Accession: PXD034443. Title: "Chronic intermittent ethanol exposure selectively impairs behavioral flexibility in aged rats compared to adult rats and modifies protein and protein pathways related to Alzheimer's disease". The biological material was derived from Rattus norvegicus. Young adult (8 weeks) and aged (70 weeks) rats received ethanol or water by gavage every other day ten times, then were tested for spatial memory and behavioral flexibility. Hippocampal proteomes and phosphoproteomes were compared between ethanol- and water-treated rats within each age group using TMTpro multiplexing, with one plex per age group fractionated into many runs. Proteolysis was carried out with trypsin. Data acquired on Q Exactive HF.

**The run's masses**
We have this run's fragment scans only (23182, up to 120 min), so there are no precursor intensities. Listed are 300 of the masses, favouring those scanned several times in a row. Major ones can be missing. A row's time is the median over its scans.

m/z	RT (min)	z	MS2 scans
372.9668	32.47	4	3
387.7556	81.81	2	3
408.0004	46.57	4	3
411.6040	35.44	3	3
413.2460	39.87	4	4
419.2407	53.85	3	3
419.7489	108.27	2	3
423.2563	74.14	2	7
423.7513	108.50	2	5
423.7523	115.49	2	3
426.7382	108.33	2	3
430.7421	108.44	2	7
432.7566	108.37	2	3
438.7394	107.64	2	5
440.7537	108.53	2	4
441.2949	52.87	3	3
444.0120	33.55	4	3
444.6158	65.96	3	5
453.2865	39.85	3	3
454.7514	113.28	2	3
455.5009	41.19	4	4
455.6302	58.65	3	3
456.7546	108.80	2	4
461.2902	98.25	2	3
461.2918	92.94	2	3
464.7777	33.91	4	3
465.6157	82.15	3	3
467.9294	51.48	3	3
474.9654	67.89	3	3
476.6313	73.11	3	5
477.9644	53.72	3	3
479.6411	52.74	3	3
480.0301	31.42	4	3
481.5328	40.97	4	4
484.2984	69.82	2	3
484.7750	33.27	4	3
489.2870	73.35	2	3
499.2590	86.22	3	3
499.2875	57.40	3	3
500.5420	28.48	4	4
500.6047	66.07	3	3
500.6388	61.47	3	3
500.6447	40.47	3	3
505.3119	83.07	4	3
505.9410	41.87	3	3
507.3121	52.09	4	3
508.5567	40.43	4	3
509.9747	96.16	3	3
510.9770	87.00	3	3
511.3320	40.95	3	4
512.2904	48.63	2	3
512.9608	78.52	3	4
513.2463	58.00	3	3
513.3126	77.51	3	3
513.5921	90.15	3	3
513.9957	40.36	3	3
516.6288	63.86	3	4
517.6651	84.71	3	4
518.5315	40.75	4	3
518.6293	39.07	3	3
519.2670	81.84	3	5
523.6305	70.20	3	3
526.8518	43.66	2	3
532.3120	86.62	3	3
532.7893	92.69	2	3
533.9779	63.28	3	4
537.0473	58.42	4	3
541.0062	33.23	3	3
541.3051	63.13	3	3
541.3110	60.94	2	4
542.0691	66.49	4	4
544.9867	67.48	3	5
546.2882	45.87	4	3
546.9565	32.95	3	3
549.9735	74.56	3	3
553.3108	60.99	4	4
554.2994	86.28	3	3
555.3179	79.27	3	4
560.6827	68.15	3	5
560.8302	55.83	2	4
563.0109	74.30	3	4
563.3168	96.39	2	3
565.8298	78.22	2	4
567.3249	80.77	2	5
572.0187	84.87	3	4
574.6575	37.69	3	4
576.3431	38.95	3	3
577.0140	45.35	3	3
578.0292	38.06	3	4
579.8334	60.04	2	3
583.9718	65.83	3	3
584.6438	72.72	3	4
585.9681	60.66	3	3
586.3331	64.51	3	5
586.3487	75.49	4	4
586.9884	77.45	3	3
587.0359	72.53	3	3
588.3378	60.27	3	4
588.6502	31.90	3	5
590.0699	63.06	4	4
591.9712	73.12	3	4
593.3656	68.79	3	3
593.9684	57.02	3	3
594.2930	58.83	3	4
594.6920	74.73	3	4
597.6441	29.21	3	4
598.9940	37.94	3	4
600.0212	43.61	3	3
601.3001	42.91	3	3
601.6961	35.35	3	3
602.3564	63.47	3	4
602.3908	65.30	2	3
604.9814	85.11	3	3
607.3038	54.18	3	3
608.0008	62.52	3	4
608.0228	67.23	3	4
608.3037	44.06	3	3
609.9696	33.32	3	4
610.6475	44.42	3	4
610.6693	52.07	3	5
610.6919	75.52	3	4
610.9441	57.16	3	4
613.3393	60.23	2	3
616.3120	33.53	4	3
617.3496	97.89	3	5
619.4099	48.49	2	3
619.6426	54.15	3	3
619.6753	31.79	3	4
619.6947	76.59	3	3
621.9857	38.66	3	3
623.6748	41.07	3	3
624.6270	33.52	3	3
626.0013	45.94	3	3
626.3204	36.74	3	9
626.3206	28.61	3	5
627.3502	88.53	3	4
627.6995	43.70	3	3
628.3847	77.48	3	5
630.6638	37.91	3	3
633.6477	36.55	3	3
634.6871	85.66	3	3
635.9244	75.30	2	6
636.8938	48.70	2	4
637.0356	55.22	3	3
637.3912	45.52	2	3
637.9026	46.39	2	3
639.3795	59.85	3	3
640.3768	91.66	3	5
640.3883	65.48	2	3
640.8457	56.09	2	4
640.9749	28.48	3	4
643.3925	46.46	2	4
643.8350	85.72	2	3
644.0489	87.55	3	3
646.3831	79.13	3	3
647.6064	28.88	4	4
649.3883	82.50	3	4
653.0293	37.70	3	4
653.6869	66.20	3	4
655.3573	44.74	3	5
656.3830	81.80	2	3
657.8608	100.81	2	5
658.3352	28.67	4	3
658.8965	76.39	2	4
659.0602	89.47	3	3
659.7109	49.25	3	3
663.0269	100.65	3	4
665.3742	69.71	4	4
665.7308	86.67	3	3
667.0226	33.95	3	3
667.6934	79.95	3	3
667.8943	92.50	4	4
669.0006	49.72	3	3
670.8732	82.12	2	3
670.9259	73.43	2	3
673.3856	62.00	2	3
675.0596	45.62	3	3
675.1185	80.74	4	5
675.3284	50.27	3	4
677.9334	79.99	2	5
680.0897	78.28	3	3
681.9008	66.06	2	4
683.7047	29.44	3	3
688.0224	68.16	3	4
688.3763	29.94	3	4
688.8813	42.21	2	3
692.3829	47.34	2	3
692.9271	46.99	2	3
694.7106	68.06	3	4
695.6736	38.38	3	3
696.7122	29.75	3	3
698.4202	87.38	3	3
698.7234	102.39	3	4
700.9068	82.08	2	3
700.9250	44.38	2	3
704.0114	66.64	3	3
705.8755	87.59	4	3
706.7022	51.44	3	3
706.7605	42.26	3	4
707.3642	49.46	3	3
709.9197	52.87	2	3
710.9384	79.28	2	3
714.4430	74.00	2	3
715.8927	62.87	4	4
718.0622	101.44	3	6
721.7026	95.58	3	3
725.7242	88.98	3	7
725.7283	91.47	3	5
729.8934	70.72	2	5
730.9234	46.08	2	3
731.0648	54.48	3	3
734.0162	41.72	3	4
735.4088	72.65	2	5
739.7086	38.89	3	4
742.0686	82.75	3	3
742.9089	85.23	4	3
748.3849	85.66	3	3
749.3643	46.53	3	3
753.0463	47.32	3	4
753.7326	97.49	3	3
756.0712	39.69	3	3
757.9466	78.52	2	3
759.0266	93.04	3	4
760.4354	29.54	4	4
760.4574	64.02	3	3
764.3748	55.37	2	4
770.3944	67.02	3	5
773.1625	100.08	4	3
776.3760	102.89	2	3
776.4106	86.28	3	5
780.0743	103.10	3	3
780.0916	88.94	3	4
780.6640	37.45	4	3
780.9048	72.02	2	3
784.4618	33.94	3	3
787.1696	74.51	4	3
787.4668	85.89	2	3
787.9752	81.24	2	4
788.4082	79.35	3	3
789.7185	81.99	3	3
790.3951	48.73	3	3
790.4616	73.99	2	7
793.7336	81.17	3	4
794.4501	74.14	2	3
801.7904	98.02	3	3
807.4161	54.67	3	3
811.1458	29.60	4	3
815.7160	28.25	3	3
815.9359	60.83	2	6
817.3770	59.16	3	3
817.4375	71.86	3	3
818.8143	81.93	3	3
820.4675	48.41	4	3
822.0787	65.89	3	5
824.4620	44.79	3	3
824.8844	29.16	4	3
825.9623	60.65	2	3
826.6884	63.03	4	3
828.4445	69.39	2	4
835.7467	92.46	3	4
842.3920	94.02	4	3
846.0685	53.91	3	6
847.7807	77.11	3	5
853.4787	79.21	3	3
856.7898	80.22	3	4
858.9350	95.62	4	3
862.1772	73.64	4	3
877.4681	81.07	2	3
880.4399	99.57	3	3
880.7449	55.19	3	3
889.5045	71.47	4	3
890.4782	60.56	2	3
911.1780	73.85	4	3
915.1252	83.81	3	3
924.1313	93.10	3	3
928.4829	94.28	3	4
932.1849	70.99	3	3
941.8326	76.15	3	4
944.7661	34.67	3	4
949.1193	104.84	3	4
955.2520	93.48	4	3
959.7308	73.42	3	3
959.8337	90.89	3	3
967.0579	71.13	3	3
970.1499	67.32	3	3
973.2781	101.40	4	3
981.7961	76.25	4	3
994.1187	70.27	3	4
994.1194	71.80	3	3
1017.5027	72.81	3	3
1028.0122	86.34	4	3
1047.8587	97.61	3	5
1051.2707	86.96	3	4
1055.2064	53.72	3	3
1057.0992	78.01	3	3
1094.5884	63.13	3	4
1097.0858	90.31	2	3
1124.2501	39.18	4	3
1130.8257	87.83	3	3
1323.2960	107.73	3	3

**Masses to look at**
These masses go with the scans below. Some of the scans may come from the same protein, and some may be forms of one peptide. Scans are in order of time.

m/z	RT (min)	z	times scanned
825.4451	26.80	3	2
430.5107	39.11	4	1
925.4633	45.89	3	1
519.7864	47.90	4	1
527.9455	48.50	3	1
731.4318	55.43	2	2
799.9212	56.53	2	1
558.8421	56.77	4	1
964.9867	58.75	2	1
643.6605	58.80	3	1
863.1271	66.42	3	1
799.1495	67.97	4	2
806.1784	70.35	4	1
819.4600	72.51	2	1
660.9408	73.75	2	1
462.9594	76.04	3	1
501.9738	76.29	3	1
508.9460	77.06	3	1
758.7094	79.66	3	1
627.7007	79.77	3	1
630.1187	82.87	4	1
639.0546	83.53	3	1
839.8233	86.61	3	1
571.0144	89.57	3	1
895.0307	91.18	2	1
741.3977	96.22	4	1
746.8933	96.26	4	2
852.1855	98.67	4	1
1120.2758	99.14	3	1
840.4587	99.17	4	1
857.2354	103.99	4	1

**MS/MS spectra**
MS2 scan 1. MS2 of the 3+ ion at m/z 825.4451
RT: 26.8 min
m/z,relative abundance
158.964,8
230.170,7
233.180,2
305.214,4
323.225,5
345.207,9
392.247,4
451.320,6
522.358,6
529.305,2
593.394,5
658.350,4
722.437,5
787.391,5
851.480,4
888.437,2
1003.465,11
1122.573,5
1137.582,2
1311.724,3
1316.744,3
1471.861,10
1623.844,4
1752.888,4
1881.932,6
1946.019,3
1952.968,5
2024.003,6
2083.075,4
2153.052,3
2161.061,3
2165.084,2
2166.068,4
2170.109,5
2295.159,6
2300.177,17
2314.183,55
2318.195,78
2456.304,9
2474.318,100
ID: [+304.2071]-SHEETDSTK[+304.2071]EEAAK[+304.2071] (confident, 99%)
From: Secretogranin-3 (Scg3, P47868)
Labelled peaks: {"intact tag": 305.21, "b1": 392.25, "y1": 451.32, "y2": 522.36, "b2": 529.31, "y3": 593.39, "b3": 658.35, "y4": 722.44, "b4": 787.39, "y5": 851.48, "b5": 888.44, "b6": 1003.47, "y8": 1471.86, "b9": 1623.84, "b10": 1752.89, "b11": 1881.93, "y12": 1946.02, "b12": 1952.97, "b13": 2024.00, "y13": 2083.08, "precursor": 2474.32}

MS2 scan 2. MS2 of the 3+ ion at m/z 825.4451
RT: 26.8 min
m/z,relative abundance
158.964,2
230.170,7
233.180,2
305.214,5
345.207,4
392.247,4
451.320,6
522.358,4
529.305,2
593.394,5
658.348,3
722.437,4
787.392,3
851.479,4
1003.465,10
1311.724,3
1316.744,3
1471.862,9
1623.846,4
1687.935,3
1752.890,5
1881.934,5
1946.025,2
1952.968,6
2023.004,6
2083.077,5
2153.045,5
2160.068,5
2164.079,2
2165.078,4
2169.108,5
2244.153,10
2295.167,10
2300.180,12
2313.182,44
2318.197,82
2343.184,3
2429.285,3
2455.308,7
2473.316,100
Same precursor as scan 1 and at about the same time. Recurring here: that scan's y1, y2, y3, y4, y5, y8, y12 and y13.
ID: [+304.2071]-SHEETDSTK[+304.2071]EEAAK[+304.2071] (confident, 99%)
From: Secretogranin-3 (Scg3, P47868)
Labelled peaks: {"intact tag": 305.21, "b1": 392.25, "y1": 451.32, "y2": 522.36, "b2": 529.31, "y3": 593.39, "b3": 658.35, "y4": 722.44, "b4": 787.39, "y5": 851.48, "b6": 1003.47, "y8": 1471.86, "b9": 1623.85, "y10": 1687.94, "b10": 1752.89, "b11": 1881.93, "y12": 1946.03, "b12": 1952.97, "y13": 2083.08}

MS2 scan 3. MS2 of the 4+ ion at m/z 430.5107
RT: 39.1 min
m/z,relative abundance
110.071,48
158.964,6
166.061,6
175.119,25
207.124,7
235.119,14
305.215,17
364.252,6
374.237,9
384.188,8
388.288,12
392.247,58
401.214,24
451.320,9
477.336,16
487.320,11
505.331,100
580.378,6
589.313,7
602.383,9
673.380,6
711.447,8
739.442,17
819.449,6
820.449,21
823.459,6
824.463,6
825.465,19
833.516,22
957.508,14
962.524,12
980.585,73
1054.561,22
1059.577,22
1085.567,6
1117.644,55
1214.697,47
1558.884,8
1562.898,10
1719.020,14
ID: [+304.2071]-SLPHFK[+304.2071]PER (confident, 99%)
From: Cyclin-dependent kinase 14 (Cdk14, A0A8I6A7V5)
Labelled peaks: {"imm H": 110.07, "y1": 175.12, "PH-28 internal": 207.12, "PH internal": 235.12, "intact tag": 305.22, "a1": 364.25, "y3-17": 384.19, "b1": 392.25, "y3": 401.21, "a2": 477.34, "b2-18": 487.32, "b2": 505.33, "FK[+304.2071] internal": 580.38, "b3": 602.38, "a4": 711.45, "b4": 739.44, "y4": 833.52, "y5": 980.59, "y6": 1117.64, "y7": 1214.70, "precursor": 1719.02}

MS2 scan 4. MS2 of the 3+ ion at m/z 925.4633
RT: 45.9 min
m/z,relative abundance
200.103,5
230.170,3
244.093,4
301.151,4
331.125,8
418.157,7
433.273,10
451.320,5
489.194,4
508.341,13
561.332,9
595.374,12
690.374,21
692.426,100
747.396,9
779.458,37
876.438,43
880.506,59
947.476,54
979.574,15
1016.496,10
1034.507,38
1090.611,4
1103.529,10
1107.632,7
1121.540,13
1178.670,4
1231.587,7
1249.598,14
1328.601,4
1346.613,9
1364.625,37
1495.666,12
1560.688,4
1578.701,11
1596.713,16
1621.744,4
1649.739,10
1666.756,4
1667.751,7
ID: [+304.2071]-QQEGEASSQDMTAQVTSPSGK[+304.2071] (confident, 99%)
From: Filamin-C (Flnc, D3ZHA0)
Labelled peaks: {"AQ internal": 200.10, "QD internal": 244.09, "TAQ internal": 301.15, "SQD internal": 331.13, "SSQD internal": 418.16, "b1": 433.27, "y1": 451.32, "y2": 508.34, "b2": 561.33, "y3": 595.37, "b3": 690.37, "y4": 692.43, "b4": 747.40, "y5": 779.46, "b5": 876.44, "y6": 880.51, "b6": 947.48, "y7": 979.57, "b7-18": 1016.50, "b7": 1034.51, "y8-17": 1090.61, "b8-18": 1103.53, "y8": 1107.63, "b8": 1121.54, "y9": 1178.67, "b9-18": 1231.59, "b9": 1249.60, "b10-18": 1346.61, "b10": 1364.63, "b11": 1495.67, "b12-18": 1578.70, "b12": 1596.71, "b13-18": 1649.74, "b13": 1667.75}

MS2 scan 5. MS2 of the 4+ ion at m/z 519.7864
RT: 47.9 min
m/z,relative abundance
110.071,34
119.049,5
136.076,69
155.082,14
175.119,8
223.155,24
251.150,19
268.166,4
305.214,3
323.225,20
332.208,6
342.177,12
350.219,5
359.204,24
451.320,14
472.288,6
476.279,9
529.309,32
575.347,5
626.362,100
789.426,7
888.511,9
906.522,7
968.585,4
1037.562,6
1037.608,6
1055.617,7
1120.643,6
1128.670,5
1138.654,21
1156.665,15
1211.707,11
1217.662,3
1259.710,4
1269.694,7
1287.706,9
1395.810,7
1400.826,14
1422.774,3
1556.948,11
ID: [+304.2071]-HIVLSGGSTMYPGLPSR (confident, 99%)
From: Actin-related protein 2 (Actr2, Q5M7U6)
Labelled peaks: {"imm H": 110.07, "imm Y": 136.08, "PG internal": 155.08, "y1": 175.12, "PGL internal": 268.17, "intact tag": 305.21, "y3-17": 342.18, "y3": 359.20, "y4": 472.29, "y5": 529.31, "y6": 626.36, "y7": 789.43, "b7": 968.59, "b8-18": 1037.61, "b8": 1055.62, "a9": 1128.67, "b9-18": 1138.65, "b9": 1156.67, "a10": 1259.71, "b10-18": 1269.69, "b10": 1287.71}

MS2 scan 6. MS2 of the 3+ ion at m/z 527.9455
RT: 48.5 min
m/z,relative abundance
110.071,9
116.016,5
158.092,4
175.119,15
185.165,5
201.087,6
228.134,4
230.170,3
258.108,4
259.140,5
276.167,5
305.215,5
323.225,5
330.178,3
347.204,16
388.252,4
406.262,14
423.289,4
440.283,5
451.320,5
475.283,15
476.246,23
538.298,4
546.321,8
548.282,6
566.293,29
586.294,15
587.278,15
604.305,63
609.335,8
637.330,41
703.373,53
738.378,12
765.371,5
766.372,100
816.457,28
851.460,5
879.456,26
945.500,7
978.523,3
ID: [+304.2071]-TC[+57.0215]AELVQEATR (confident, 99%)
From: Deaminated glutathione amidase (Nit1, Q7TQ94)
Labelled peaks: {"y1-17": 158.09, "y1": 175.12, "AE internal": 201.09, "VQ internal": 228.13, "QE internal": 258.11, "y2-17": 259.14, "y2": 276.17, "intact tag": 305.22, "y3-17": 330.18, "y3": 347.20, "b1": 406.26, "y4": 476.25, "a2": 538.30, "b2-18": 548.28, "b2": 566.29, "y5-18": 586.29, "y5-17": 587.28, "y5": 604.31, "a3": 609.34, "b3": 637.33, "y6": 703.37, "a4": 738.38, "b4": 766.37, "y7": 816.46, "a5": 851.46, "b5": 879.46, "y8": 945.50, "b6": 978.52}

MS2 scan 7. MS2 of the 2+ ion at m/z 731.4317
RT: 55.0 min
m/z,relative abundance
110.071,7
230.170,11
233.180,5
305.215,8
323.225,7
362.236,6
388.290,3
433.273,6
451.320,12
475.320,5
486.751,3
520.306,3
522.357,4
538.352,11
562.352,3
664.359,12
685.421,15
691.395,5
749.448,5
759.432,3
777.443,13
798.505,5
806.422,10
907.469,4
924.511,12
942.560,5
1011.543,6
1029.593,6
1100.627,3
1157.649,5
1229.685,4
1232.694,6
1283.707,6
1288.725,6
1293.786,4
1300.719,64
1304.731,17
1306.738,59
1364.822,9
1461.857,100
ID: [+304.2071]-GASGSIFSK[+304.2071] (confident, 99%)
From: Serine/threonine-protein kinase MARK2 (Mark2, O08679)
Labelled peaks: {"intact tag": 305.22, "b1": 362.24, "b2": 433.27, "y1": 451.32, "b3": 520.31, "y2": 538.35, "b5": 664.36, "y3": 685.42, "a6": 749.45, "b6-18": 759.43, "b6": 777.44, "y4": 798.51, "b7": 924.51, "y6": 942.56, "b8": 1011.54, "y7": 1029.59, "y8": 1100.63, "precursor": 1461.86}

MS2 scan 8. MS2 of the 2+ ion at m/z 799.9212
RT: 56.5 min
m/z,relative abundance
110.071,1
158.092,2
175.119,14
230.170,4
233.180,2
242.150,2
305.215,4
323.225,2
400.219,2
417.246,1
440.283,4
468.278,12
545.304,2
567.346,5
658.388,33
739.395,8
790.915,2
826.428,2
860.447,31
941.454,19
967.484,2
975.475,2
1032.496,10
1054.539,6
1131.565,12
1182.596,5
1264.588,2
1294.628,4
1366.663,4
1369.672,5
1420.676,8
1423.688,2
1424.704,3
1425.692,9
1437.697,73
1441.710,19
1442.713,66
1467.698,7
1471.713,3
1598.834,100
ID: [+304.2071]-YVGDSDLQLER (confident, 99%)
From: Tubulin beta-3 chain (Tubb3, Q4QRB4)
Labelled peaks: {"y1-17": 158.09, "y1": 175.12, "intact tag": 305.22, "y3-17": 400.22, "y3": 417.25, "a1": 440.28, "b1": 468.28, "y4": 545.30, "b2": 567.35, "y5": 658.39, "b4": 739.40, "precursor-18^2+": 790.92, "b5": 826.43, "y7": 860.45, "b6": 941.45, "y8": 975.48, "y9": 1032.50, "b7": 1054.54, "y10": 1131.57, "b8": 1182.60, "precursor": 1598.83}

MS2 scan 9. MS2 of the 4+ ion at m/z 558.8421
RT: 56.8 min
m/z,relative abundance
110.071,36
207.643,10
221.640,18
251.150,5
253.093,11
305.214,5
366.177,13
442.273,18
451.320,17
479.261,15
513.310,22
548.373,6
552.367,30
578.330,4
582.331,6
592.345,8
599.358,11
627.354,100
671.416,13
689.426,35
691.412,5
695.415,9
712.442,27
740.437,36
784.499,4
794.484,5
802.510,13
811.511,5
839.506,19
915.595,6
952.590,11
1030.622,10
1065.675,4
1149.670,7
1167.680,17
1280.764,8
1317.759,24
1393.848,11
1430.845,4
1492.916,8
ID: [+304.2071]-HANIVLLHDIIHTK[+304.2071] (confident, 99%)
From: Cyclin-dependent kinase 14 (Cdk14, A0A8I6A7V5)
Labelled peaks: {"imm H": 110.07, "b1^2+": 221.64, "LH internal": 251.15, "HD internal": 253.09, "intact tag": 305.21, "LHD internal": 366.18, "b1": 442.27, "y1": 451.32, "LLHD internal": 479.26, "b2": 513.31, "y2": 552.37, "a3": 599.36, "b3": 627.35, "y3-18": 671.42, "y3": 689.43, "a4": 712.44, "b4": 740.44, "y4-18": 784.50, "y4": 802.51, "a5": 811.51, "b5": 839.51, "y5": 915.60, "b6": 952.59, "y6": 1030.62, "b7": 1065.68, "y7-18": 1149.67, "y7": 1167.68, "y8": 1280.76, "b9": 1317.76, "y9": 1393.85, "b10": 1430.85, "y10": 1492.92}

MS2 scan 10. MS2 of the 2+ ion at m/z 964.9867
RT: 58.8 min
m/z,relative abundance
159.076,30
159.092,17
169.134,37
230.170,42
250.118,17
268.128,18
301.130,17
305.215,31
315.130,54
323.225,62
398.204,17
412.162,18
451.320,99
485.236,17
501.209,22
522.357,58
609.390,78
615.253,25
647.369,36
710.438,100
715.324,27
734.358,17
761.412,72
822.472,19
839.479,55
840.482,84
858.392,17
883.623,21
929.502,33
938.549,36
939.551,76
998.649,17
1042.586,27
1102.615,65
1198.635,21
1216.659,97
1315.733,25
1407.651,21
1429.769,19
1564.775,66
ID: ADQWNVNYVETSAK[+304.2071] (confident, 99%)
From: Ras-related protein Ral-A (Rala, P63322)
Labelled peaks: {"a2": 159.08, "imm W": 159.09, "intact tag": 305.22, "b3": 315.13, "y1": 451.32, "b4": 501.21, "y2": 522.36, "y3": 609.39, "b5": 615.25, "y4": 710.44, "y5": 839.48, "y6": 938.55, "y8-17": 1198.64}

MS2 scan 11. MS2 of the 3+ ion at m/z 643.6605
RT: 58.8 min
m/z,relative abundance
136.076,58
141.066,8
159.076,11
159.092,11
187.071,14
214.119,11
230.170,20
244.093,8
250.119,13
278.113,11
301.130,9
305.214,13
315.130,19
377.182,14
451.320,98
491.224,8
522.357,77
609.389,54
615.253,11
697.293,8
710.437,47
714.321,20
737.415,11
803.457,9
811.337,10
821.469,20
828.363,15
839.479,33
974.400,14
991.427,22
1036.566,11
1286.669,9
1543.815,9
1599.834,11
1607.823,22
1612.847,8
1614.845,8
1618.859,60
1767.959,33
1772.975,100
The same neutral mass as scan 10, at another charge and at about the same time. Shared peaks include that scan's b3, b5, y1, y2, y3, y4 and y5.
ID: ADQWNVNYVETSAK[+304.2071] (confident, 99%)
From: Ras-related protein Ral-A (Rala, P63322)
Labelled peaks: {"imm Y": 136.08, "a2": 159.08, "imm W": 159.09, "b2": 187.07, "NV internal": 214.12, "DQ internal": 244.09, "NY-28 internal": 250.12, "NY internal": 278.11, "WN internal": 301.13, "intact tag": 305.21, "b3": 315.13, "VNY internal": 377.18, "y1": 451.32, "NVNY internal": 491.22, "y2": 522.36, "y3": 609.39, "b5": 615.25, "b6-17": 697.29, "y4": 710.44, "b6": 714.32, "b7-17": 811.34, "y5-18": 821.47, "b7": 828.36, "y5": 839.48, "b8-17": 974.40, "b8": 991.43, "y11": 1614.85}

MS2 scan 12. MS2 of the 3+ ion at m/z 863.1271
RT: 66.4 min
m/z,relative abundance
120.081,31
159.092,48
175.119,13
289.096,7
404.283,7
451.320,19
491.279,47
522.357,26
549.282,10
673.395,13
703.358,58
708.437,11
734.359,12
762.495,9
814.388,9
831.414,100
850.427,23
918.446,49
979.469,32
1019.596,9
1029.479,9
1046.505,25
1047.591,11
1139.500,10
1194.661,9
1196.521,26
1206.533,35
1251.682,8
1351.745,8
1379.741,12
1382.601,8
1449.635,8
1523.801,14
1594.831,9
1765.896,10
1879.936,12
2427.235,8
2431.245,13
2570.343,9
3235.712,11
ID: [+304.2071]-RPDNFIFGQSGAGNNWAK[+304.2071] (confident, 99%)
From: Tubulin beta-3 chain (Tubb3, Q4QRB4)
Labelled peaks: {"imm F": 120.08, "imm W": 159.09, "y1": 451.32, "y2": 522.36, "b3": 673.40, "y3": 708.44, "a6": 1019.60, "b6": 1047.59, "b7": 1194.66, "b8": 1251.68, "a9": 1351.75, "b9": 1379.74, "b11": 1523.80, "b12": 1594.83, "b14": 1765.90, "b15": 1879.94}

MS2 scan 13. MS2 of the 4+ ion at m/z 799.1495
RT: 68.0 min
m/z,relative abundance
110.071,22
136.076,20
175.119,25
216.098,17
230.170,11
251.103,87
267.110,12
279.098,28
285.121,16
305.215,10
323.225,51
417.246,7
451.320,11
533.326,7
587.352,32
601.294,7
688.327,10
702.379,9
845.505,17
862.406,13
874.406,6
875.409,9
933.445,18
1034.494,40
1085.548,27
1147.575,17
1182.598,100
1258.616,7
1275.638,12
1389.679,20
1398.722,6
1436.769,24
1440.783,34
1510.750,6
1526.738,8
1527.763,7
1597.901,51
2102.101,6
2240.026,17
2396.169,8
ID: [+304.2071]-DYIQESENIASLHNQITAC[+57.0215]DAVLER (fairly confident, 90%)
From: Vacuolar protein sorting-associated protein 52 homolog (Vps52, O55166)
Labelled peaks: {"imm H": 110.07, "imm Y": 136.08, "y1": 175.12, "intact tag": 305.22, "y3": 417.25, "y5": 587.35, "y6": 702.38, "y7": 862.41, "y8": 933.45, "y9": 1034.49, "y10": 1147.58, "y11-17": 1258.62, "y11": 1275.64, "y12": 1389.68, "y13": 1526.74}

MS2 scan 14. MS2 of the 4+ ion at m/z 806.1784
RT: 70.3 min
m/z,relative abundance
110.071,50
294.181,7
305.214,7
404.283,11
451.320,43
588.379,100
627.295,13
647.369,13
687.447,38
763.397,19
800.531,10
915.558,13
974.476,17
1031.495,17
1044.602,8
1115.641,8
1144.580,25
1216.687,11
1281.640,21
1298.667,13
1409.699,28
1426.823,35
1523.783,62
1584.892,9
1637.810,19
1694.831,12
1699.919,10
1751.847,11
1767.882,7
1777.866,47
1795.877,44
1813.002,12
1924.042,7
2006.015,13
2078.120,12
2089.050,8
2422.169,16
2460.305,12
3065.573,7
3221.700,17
ID: [+304.2071]-VQDDPDGLHQLDGTPLTAEDIVHK[+304.2071] (confident, 99%)
From: Secretogranin-3 (Scg3, P47868)
Labelled peaks: {"imm H": 110.07, "intact tag": 305.21, "b1": 404.28, "y1": 451.32, "y2": 588.38, "PLTAED internal": 627.30, "b3": 647.37, "y3": 687.45, "y4": 800.53, "y5": 915.56, "b6": 974.48, "b7": 1031.50, "y6": 1044.60, "y7": 1115.64, "b8": 1144.58, "y8": 1216.69, "b9": 1281.64, "b10": 1409.70, "y10": 1426.82, "y12": 1584.89, "b12": 1637.81, "b13": 1694.83, "y13": 1699.92, "a14": 1767.88, "b14-18": 1777.87, "b14": 1795.88, "y14": 1813.00, "y15-17": 1924.04, "b16": 2006.02, "y16": 2078.12, "b17-18": 2089.05, "b20": 2422.17, "y20": 2460.31, "precursor": 3221.70}

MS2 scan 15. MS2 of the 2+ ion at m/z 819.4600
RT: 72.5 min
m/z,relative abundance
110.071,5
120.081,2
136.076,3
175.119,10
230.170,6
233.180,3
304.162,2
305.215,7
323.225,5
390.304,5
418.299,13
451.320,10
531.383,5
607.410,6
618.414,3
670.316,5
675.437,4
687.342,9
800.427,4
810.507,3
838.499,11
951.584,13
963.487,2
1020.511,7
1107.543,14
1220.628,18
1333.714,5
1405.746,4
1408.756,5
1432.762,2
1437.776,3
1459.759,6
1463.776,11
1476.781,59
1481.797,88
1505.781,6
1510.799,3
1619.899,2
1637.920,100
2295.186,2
ID: [+304.2071]-LLSGYLPANTER (confident, 99%)
From: TBC domain-containing protein (Tbc1d22b, A6JJV3)
Labelled peaks: {"imm Y": 136.08, "y1": 175.12, "y2": 304.16, "intact tag": 305.22, "a1": 390.30, "b1": 418.30, "b2": 531.38, "b3": 618.41, "y6-17": 670.32, "b4": 675.44, "y6": 687.34, "y7": 800.43, "a5": 810.51, "b5": 838.50, "b6": 951.58, "y8": 963.49, "y9": 1020.51, "y10": 1107.54, "y11": 1220.63, "precursor": 1637.92}

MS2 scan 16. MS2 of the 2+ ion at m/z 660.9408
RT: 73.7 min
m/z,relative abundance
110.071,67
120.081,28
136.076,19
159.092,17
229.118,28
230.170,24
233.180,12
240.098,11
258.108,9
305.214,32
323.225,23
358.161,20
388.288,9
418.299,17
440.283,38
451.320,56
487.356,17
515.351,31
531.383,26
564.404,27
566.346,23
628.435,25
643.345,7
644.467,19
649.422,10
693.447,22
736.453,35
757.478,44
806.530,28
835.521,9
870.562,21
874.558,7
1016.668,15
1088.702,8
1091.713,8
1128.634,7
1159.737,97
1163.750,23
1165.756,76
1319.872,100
ID: unidentified

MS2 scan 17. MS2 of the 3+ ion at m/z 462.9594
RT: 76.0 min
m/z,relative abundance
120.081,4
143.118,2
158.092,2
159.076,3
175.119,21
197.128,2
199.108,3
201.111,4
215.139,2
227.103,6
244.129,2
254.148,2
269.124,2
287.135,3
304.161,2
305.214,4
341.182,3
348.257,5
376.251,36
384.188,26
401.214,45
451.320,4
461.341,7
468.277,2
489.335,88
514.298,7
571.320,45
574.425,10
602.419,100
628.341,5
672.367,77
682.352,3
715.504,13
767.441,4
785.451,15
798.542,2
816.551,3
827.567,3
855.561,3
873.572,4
ID: [+304.2071]-ALLITGIPER (confident, 99%)
From: PNMA family member 8B (Pnma8b, D3ZQN3)
Labelled peaks: {"y1-17": 158.09, "TG internal": 159.08, "y1": 175.12, "IT-18 internal": 197.13, "PE-28 internal": 199.11, "y3^2+": 201.11, "IT internal": 215.14, "PE internal": 227.10, "y2-17": 287.14, "y2": 304.16, "intact tag": 305.21, "a1": 348.26, "b1": 376.25, "y3-17": 384.19, "y3": 401.21, "a2": 461.34, "b2": 489.34, "y4": 514.30, "y5": 571.32, "a3": 574.43, "b3": 602.42, "y6": 672.37, "b4": 715.50, "y7-18": 767.44, "y7": 785.45, "b5-18": 798.54, "b5": 816.55, "b6-18": 855.56, "b6": 873.57}

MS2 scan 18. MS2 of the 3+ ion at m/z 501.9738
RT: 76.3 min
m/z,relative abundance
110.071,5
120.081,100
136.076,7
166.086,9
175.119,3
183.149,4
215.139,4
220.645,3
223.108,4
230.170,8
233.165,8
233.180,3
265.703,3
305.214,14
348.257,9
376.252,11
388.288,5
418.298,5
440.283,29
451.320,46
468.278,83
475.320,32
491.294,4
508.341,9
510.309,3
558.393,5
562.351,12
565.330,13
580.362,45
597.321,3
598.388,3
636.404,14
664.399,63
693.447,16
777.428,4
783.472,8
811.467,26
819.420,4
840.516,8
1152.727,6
ID: [+304.2071]-YPVFLEK[+304.2071] (confident, 99%)
From: 26S proteasome non-ATPase regulatory subunit 5 (Psmd5, G3V8G2)
Labelled peaks: {"imm F": 120.08, "imm Y": 136.08, "intact tag": 305.21, "a1": 440.28, "y1": 451.32, "b1": 468.28, "y6-17^2+": 510.31, "y2-18": 562.35, "b2": 565.33, "y2": 580.36, "a3": 636.40, "b3": 664.40, "y3": 693.45, "a4": 783.47, "b4": 811.47, "y4": 840.52}

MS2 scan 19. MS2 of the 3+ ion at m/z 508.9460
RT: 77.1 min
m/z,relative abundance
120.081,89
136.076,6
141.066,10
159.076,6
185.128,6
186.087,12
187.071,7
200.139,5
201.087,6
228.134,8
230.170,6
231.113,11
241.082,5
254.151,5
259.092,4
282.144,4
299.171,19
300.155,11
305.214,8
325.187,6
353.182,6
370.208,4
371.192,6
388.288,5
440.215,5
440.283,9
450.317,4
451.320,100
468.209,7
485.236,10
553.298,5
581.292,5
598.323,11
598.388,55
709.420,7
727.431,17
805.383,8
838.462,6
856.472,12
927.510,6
ID: ADIANLAEEFK[+304.2071] (confident, 99%)
From: Aconitate hydratase, mitochondrial (Aco2, Q9ER34)
Labelled peaks: {"imm F": 120.08, "a2": 159.08, "IA internal": 185.13, "AN internal": 186.09, "b2": 187.07, "NL-28 internal": 200.14, "AE internal": 201.09, "NL internal": 228.13, "EE-18 internal": 241.08, "EE internal": 259.09, "b3-18": 282.14, "IAN internal": 299.17, "b3": 300.16, "intact tag": 305.21, "b4-18": 353.18, "ANLA internal": 370.21, "b4": 371.19, "y1": 451.32, "b5-17": 468.21, "b5": 485.24, "b6-17": 581.29, "b6": 598.32, "y2": 598.39, "y3-18": 709.42, "y3": 727.43, "y4-18": 838.46, "y4": 856.47, "y5": 927.51}

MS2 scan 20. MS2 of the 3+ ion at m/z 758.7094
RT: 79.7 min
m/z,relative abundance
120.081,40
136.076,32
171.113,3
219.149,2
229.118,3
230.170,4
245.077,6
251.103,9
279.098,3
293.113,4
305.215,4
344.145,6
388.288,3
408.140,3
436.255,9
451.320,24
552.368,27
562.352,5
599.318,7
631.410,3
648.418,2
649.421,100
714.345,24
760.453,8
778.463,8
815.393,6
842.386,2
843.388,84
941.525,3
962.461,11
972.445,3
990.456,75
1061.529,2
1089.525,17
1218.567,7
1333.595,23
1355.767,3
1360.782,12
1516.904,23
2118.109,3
ID: [+304.2071]-MYDEFVEDYEPTK[+304.2071] (confident, 99%)
From: Ras-related protein Ral-A (Rala, P63322) (or a close relative)
Labelled peaks: {"imm F": 120.08, "imm Y": 136.08, "VE internal": 229.12, "DE internal": 245.08, "YD-28 internal": 251.10, "YD internal": 279.10, "YE internal": 293.11, "intact tag": 305.22, "VED internal": 344.15, "YDE internal": 408.14, "b1": 436.26, "y1": 451.32, "y2": 552.37, "b2": 599.32, "y3-18": 631.41, "y3": 649.42, "b3": 714.35, "y4-18": 760.45, "y4": 778.46, "a4": 815.39, "b4": 843.39, "y5": 941.53, "a5": 962.46, "b5-18": 972.45, "b5": 990.46, "a6": 1061.53, "b6": 1089.53, "b7": 1218.57, "b8": 1333.60}

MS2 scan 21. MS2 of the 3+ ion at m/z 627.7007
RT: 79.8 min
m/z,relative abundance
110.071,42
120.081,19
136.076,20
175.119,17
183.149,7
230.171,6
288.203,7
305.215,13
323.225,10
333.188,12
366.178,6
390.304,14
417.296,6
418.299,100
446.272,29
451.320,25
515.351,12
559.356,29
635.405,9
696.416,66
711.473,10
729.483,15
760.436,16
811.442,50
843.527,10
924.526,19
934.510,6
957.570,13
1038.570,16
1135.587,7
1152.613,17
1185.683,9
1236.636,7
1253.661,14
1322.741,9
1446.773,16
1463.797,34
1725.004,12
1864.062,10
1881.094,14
ID: [+304.2071]-IPLTNNLDHLLASR (confident, 99%)
From: HEAT repeat-containing protein 1 (Heatr1, M0R3U0)
Labelled peaks: {"imm H": 110.07, "y1": 175.12, "intact tag": 305.22, "y3": 333.19, "LDH internal": 366.18, "a1": 390.30, "b1": 418.30, "y4": 446.27, "b2": 515.35, "y5": 559.36, "y6": 696.42, "b4-18": 711.47, "b4": 729.48, "y7": 811.44, "b5": 843.53, "y8": 924.53, "b6": 957.57, "y9": 1038.57, "y10-17": 1135.59, "y10": 1152.61, "b8": 1185.68, "y11-17": 1236.64, "y11": 1253.66, "b9": 1322.74, "y13-17": 1446.77, "y13": 1463.80, "precursor": 1881.09}

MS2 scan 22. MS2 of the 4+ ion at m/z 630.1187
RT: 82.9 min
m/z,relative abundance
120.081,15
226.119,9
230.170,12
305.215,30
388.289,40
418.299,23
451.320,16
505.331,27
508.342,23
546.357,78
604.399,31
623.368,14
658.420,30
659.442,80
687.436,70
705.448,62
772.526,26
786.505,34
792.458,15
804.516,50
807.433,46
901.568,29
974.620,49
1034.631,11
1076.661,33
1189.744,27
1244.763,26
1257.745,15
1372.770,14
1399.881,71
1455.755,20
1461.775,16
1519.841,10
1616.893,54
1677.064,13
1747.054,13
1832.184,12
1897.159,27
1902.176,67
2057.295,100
ID: [+304.2071]-LQLLEPFDK[+304.2071]W[+15.9949]DGK[+304.2071] (fairly confident, 90%)
From: Aconitate hydratase, mitochondrial (Aco2, Q9ER34)
Labelled peaks: {"imm F": 120.08, "intact tag": 305.22, "b1": 418.30, "y1": 451.32, "y2": 508.34, "b2": 546.36, "y3": 623.37, "b3": 659.44, "b4": 772.53, "PFDK[+304.2071] internal": 792.46, "y4-18": 807.43, "b5": 901.57, "y5": 1257.75, "y6": 1372.77, "y7": 1519.84, "y8": 1616.89}

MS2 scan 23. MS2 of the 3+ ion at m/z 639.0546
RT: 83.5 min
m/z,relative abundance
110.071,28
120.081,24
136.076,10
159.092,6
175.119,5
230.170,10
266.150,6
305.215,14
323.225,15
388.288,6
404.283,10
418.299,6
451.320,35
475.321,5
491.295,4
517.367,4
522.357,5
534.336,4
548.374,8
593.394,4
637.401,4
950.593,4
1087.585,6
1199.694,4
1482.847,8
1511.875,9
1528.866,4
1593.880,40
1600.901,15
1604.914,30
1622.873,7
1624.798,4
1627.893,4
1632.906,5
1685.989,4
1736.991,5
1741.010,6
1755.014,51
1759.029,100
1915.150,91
ID: no reliable match

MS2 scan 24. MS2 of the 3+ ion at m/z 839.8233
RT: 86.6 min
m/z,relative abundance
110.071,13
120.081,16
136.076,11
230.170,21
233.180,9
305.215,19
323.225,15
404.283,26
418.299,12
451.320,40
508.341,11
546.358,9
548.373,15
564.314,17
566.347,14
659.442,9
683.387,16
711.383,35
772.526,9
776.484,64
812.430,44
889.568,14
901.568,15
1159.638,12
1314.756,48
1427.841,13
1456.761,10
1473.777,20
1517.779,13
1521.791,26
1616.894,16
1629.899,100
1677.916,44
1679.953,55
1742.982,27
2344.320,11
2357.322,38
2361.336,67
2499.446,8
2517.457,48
ID: [+304.2071]-LQLLEPFDK[+304.2071]W[+15.9949]DGK[+304.2071] (doubtful, 30%); or [+304.2071]-LQLLEP[+15.9949]FDK[+304.2071]WDGK[+304.2071] (doubtful, 5%); or other (leaning, 65%)
The peaks do not settle the modification site.
From: Aconitate hydratase, mitochondrial (Aco2, Q9ER34), if the peptide is right
Labelled peaks for the leading candidate: {"imm F": 120.08, "intact tag": 305.22, "b1": 418.30, "y1": 451.32, "y2": 508.34, "b2": 546.36, "b3": 659.44, "b4": 772.53, "b5": 901.57, "y8": 1616.89, "precursor": 2517.46}

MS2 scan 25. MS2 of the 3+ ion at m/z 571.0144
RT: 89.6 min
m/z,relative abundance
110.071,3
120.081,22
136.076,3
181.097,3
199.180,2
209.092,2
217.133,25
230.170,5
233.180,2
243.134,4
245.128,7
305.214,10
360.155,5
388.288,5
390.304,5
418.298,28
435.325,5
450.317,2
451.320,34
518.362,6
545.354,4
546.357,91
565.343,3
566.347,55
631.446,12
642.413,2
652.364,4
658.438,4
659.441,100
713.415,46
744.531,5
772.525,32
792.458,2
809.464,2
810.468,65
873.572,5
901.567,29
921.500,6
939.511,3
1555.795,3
Relative to scan 22, this peptide measures about 806.42 Da lighter. Shared peaks include scan 22's b1, b2, b3, b4, b5 and y1. Shifted by that mass: scan 22's y6 to 566.35 (y2 here), y7 to 713.42 (y3 here), y8 to 810.47 (y4 here).
ID: [+304.2071]-LQLLEPFDK[+304.2071] (confident, 99%)
From: Aconitate hydratase, mitochondrial (Aco2, Q9ER34)
Labelled peaks: {"imm F": 120.08, "PF-28 internal": 217.13, "LE internal": 243.13, "PF internal": 245.13, "intact tag": 305.21, "PFD internal": 360.16, "a1": 390.30, "b1": 418.30, "y1": 451.32, "a2": 518.36, "b2": 546.36, "precursor-17^3+": 565.34, "y2": 566.35, "a3": 631.45, "b3-17": 642.41, "b3": 659.44, "y3": 713.42, "a4": 744.53, "b4": 772.53, "y4-18": 792.46, "y4": 810.47, "a5": 873.57, "b5": 901.57, "y5-18": 921.50, "y5": 939.51}

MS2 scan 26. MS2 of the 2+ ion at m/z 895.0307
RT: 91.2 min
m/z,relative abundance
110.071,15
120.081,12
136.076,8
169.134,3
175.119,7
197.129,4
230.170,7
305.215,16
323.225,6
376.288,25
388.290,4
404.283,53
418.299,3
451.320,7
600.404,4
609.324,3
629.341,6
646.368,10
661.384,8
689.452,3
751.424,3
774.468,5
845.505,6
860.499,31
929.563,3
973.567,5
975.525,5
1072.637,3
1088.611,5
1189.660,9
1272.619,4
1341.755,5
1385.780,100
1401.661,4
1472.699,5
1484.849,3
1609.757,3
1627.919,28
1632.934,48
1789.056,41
ID: [+304.2071]-VPVTLDTIPVFQR (confident, 99%)
From: Glucosidase, alpha; neutral C (Ganc, D4A7G5)
Labelled peaks: {"imm F": 120.08, "PV-28 internal": 169.13, "y1": 175.12, "PV internal": 197.13, "intact tag": 305.22, "a1": 376.29, "b1": 404.28, "b3": 600.40, "y5-17": 629.34, "y5": 646.37, "y7": 860.50, "b6": 929.56, "y8": 975.53, "y9": 1088.61, "y10": 1189.66, "y12": 1385.78, "precursor": 1789.06}

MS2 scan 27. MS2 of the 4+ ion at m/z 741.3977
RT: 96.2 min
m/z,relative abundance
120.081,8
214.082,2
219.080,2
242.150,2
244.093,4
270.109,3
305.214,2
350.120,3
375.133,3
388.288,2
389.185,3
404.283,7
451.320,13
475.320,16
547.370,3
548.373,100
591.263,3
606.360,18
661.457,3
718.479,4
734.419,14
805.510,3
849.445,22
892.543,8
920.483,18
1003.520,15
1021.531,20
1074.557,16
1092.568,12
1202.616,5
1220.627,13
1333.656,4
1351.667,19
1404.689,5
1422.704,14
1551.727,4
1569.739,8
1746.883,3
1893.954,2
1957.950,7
ID: [+304.2071]-VAMQDATAQMAM[+15.9949]LQFISSGLPK[+304.2071] (confident, 98%)
From: Aconitate hydratase, mitochondrial (Aco2, Q9ER34)
Labelled peaks: {"imm F": 120.08, "AM[+15.9949] internal": 219.08, "LQ internal": 242.15, "QD internal": 244.09, "intact tag": 305.21, "MAM[+15.9949] internal": 350.12, "MQD internal": 375.13, "M[+15.9949]LQ internal": 389.19, "b1": 404.28, "y1": 451.32, "b2": 475.32, "y2": 548.37, "b3": 606.36, "y3": 661.46, "y4": 718.48, "b4": 734.42, "y5": 805.51, "b5": 849.45, "y6": 892.54, "b6": 920.48, "b7-18": 1003.52, "b7": 1021.53, "b8-18": 1074.56, "b8": 1092.57, "b9-18": 1202.62, "b9": 1220.63, "b10-18": 1333.66, "b10": 1351.67, "b11-18": 1404.69, "b11": 1422.70, "b12-18": 1551.73, "b12": 1569.74, "b14-64": 1746.88, "b15-64": 1893.95, "b15": 1957.95}

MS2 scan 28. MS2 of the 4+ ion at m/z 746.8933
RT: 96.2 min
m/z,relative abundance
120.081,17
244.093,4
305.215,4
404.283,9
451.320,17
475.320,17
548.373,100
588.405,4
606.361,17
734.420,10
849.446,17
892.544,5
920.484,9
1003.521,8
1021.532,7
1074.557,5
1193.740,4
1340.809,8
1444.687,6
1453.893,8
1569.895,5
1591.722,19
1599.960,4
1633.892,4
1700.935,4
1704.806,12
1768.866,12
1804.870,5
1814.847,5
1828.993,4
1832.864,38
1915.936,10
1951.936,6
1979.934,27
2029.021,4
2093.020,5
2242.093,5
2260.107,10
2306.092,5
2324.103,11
ID: no confident match

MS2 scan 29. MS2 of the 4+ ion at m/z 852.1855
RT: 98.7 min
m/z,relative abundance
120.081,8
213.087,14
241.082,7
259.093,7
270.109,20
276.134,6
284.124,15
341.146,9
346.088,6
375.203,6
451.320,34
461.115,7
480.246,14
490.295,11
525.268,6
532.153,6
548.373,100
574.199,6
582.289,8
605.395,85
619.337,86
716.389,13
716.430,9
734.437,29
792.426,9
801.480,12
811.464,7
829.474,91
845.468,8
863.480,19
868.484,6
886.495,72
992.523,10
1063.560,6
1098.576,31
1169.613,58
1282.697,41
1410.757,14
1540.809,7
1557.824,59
ID: [+304.2071]-GQEPLGPDALQFVLLDDDDAEEEGPK[+304.2071] (confident, 99%)
From: Ribosome quality control complex subunit TCF25 (Tcf25, A0A8I6ASZ5)
Labelled peaks: {"imm F": 120.08, "PD internal": 213.09, "EE-18 internal": 241.08, "EE internal": 259.09, "GPD internal": 270.11, "QF internal": 276.13, "PDA internal": 284.12, "GPDA internal": 341.15, "DDD internal": 346.09, "QFV internal": 375.20, "y1": 451.32, "DDDD internal": 461.12, "PLGPD internal": 480.25, "b2": 490.30, "PDALQ internal": 525.27, "y2": 548.37, "y3": 605.40, "b3": 619.34, "b4": 716.39, "y4-18": 716.43, "y4": 734.44, "a5": 801.48, "b5-18": 811.46, "b5": 829.47, "y5-18": 845.47, "y5": 863.48, "b6-18": 868.48, "b6": 886.50, "y6": 992.52, "y7": 1063.56, "b8": 1098.58, "b9": 1169.61, "b10": 1282.70, "b11": 1410.76, "b12-17": 1540.81, "b12": 1557.82}

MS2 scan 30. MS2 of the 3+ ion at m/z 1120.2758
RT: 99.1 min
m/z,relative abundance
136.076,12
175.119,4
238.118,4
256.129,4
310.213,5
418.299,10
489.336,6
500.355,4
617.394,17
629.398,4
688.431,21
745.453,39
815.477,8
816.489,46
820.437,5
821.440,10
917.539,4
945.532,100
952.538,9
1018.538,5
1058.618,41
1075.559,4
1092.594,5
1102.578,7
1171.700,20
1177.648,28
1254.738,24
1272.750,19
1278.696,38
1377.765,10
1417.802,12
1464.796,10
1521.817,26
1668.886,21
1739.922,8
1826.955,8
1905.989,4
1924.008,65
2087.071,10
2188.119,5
ID: [+304.2071]-LAQAGAEILTYPSAFGSVTGPAHWEVLLR (confident, 99%)
From: Deaminated glutathione amidase (Nit1, Q7TQ94)
Labelled peaks: {"imm Y": 136.08, "y1": 175.12, "PSA-18 internal": 238.12, "PSA internal": 256.13, "b1": 418.30, "b2": 489.34, "y4": 500.36, "b3": 617.39, "y5": 629.40, "b4": 688.43, "b5": 745.45, "y6": 815.48, "b6": 816.49, "a7": 917.54, "b7": 945.53, "y7": 952.54, "b8": 1058.62, "b9": 1171.70, "y10": 1177.65, "b10-18": 1254.74, "b10": 1272.75, "y11": 1278.70, "y12": 1377.77, "b11-18": 1417.80, "y13": 1464.80, "y14": 1521.82, "y15": 1668.89, "y16": 1739.92, "y17": 1826.96, "y18-18": 1905.99, "y18": 1924.01, "y19": 2087.07, "y20": 2188.12}

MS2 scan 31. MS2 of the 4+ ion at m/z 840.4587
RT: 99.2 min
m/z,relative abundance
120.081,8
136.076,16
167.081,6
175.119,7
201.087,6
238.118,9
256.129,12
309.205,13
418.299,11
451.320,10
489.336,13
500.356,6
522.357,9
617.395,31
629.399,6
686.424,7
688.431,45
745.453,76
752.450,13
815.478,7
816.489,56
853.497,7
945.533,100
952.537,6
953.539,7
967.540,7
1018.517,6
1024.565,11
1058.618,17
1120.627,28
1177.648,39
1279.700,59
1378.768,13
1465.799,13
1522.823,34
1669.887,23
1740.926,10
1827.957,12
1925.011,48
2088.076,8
The same neutral mass as scan 30, in a different charge state and at about the same time. The peaks in common include scan 30's b7, b8, y1, y4, y5, y6, y7 and y10.
ID: [+304.2071]-LAQAGAEILTYPSAFGSVTGPAHWEVLLR (confident, 99%)
From: Deaminated glutathione amidase (Nit1, Q7TQ94)
Labelled peaks: {"imm F": 120.08, "imm Y": 136.08, "y1": 175.12, "AE internal": 201.09, "PSA-18 internal": 238.12, "PSA internal": 256.13, "b1": 418.30, "b2": 489.34, "y4": 500.36, "b3": 617.40, "y5": 629.40, "b4": 688.43, "b5": 745.45, "y6": 815.48, "b6": 816.49, "b7": 945.53, "y7": 952.54, "y7 isotope": 953.54, "b8": 1058.62, "y9": 1120.63, "y10": 1177.65}

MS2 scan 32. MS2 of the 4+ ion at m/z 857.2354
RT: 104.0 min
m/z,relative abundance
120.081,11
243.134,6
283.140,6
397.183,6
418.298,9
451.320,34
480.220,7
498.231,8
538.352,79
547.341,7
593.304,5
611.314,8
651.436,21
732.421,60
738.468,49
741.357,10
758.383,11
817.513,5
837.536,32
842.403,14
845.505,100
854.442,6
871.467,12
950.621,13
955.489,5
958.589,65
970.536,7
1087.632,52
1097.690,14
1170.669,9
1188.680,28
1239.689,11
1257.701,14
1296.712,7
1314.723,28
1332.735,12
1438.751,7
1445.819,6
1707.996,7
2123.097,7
ID: [+304.2071]-IEGQLLETSGLC[+57.0215]IPANNTLFIVSISK[+304.2071] (confident, 99%)
From: Neurofibromin (Nf1, P97526)
Labelled peaks: {"imm F": 120.08, "LE internal": 243.13, "PAN internal": 283.14, "PANN internal": 397.18, "b1": 418.30, "y1": 451.32, "PANNT internal": 498.23, "y2": 538.35, "b2": 547.34, "PANNTL internal": 611.31, "y3": 651.44, "b4": 732.42, "y4": 738.47, "a5": 817.51, "y5": 837.54, "b5": 845.51, "y6": 950.62, "b6": 958.59, "b7": 1087.63, "y7": 1097.69, "b8-18": 1170.67, "b8": 1188.68, "b9-18": 1257.70, "b10-18": 1314.72, "b10": 1332.74, "b11": 1445.82, "y13": 1708.00}

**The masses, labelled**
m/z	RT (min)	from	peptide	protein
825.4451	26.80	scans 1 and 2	[+304.2071]-SHEETDSTK[+304.2071]EEAAK[+304.2071]	Scg3
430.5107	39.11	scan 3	[+304.2071]-SLPHFK[+304.2071]PER	Cdk14
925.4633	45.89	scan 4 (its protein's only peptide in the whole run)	[+304.2071]-QQEGEASSQDMTAQVTSPSGK[+304.2071]	Flnc (rests on one peptide)
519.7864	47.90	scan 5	[+304.2071]-HIVLSGGSTMYPGLPSR	Actr2
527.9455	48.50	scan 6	[+304.2071]-TC[+57.0215]AELVQEATR	Nit1
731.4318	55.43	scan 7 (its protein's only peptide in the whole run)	[+304.2071]-GASGSIFSK[+304.2071]	Mark2 (rests on one peptide)
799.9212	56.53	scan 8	[+304.2071]-YVGDSDLQLER	Tubb3
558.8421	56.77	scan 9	[+304.2071]-HANIVLLHDIIHTK[+304.2071]	Cdk14
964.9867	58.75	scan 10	ADQWNVNYVETSAK[+304.2071]	Rala
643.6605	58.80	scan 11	ADQWNVNYVETSAK[+304.2071]	Rala
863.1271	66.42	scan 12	[+304.2071]-RPDNFIFGQSGAGNNWAK[+304.2071]	Tubb3
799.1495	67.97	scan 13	[+304.2071]-DYIQESENIASLHNQITAC[+57.0215]DAVLER	Vps52
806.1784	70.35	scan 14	[+304.2071]-VQDDPDGLHQLDGTPLTAEDIVHK[+304.2071]	Scg3
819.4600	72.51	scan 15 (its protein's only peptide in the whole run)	[+304.2071]-LLSGYLPANTER	Tbc1d22b (rests on one peptide)
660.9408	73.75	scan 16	unknown	-
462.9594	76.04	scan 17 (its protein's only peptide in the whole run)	[+304.2071]-ALLITGIPER	Pnma8b (rests on one peptide)
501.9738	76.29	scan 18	[+304.2071]-YPVFLEK[+304.2071]	Psmd5
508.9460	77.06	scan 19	ADIANLAEEFK[+304.2071]	Aco2
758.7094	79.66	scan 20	[+304.2071]-MYDEFVEDYEPTK[+304.2071]	Rala (or a close relative)
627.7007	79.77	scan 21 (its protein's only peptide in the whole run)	[+304.2071]-IPLTNNLDHLLASR	Heatr1 (rests on one peptide)
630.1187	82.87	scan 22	[+304.2071]-LQLLEPFDK[+304.2071]W[+15.9949]DGK[+304.2071]	Aco2
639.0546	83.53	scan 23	unknown	-
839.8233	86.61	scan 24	[+304.2071]-LQLLEPFDK[+304.2071]W[+15.9949]DGK[+304.2071] (only a guess)	Aco2, if the peptide is right
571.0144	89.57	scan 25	[+304.2071]-LQLLEPFDK[+304.2071]	Aco2
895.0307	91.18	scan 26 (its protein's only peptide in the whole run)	[+304.2071]-VPVTLDTIPVFQR	Ganc (rests on one peptide)
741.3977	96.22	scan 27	[+304.2071]-VAMQDATAQMAM[+15.9949]LQFISSGLPK[+304.2071]	Aco2
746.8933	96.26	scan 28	unknown	-
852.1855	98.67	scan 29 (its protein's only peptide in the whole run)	[+304.2071]-GQEPLGPDALQFVLLDDDDAEEEGPK[+304.2071]	Tcf25 (rests on one peptide)
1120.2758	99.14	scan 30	[+304.2071]-LAQAGAEILTYPSAFGSVTGPAHWEVLLR	Nit1
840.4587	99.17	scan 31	[+304.2071]-LAQAGAEILTYPSAFGSVTGPAHWEVLLR	Nit1
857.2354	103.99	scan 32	[+304.2071]-IEGQLLETSGLC[+57.0215]IPANNTLFIVSISK[+304.2071]	Nf1

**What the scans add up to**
- Scans 1, 2 and 14: 2 peptides of Secretogranin-3 (Scg3, P47868). These scans cover residues 134-157 and 365-378 of its 471 residues.
- Scans 3 and 9: 2 peptides of Cyclin-dependent kinase 14 (Cdk14, A0A8I6A7V5). These scans cover residues 198-211 and 370-378 of its 477 residues.
- Scans 6, 30 and 31: 2 peptides of Deaminated glutathione amidase (Nit1, Q7TQ94). These scans cover residues 67-77 and 216-244 of its 327 residues.
- Scans 8 and 12: 2 peptides of Tubulin beta-3 chain (Tubb3, Q4QRB4). These scans cover residues 36-46 and 86-103 of its 450 residues.
- Scans 10, 11 and 20: 2 peptides of Ras-related protein Ral-A (Rala, P63322). These scans cover residues 35-47 and 146-159 of its 206 residues. 1 of the peptides could also come from a close relative.
- Scans 19, 22, 25 and 27: 4 peptides of Aconitate hydratase, mitochondrial (Aco2, Q9ER34). These scans cover residues 96-117, 313-323 and 565-577 of its 780 residues. Scan 24 may belong here too.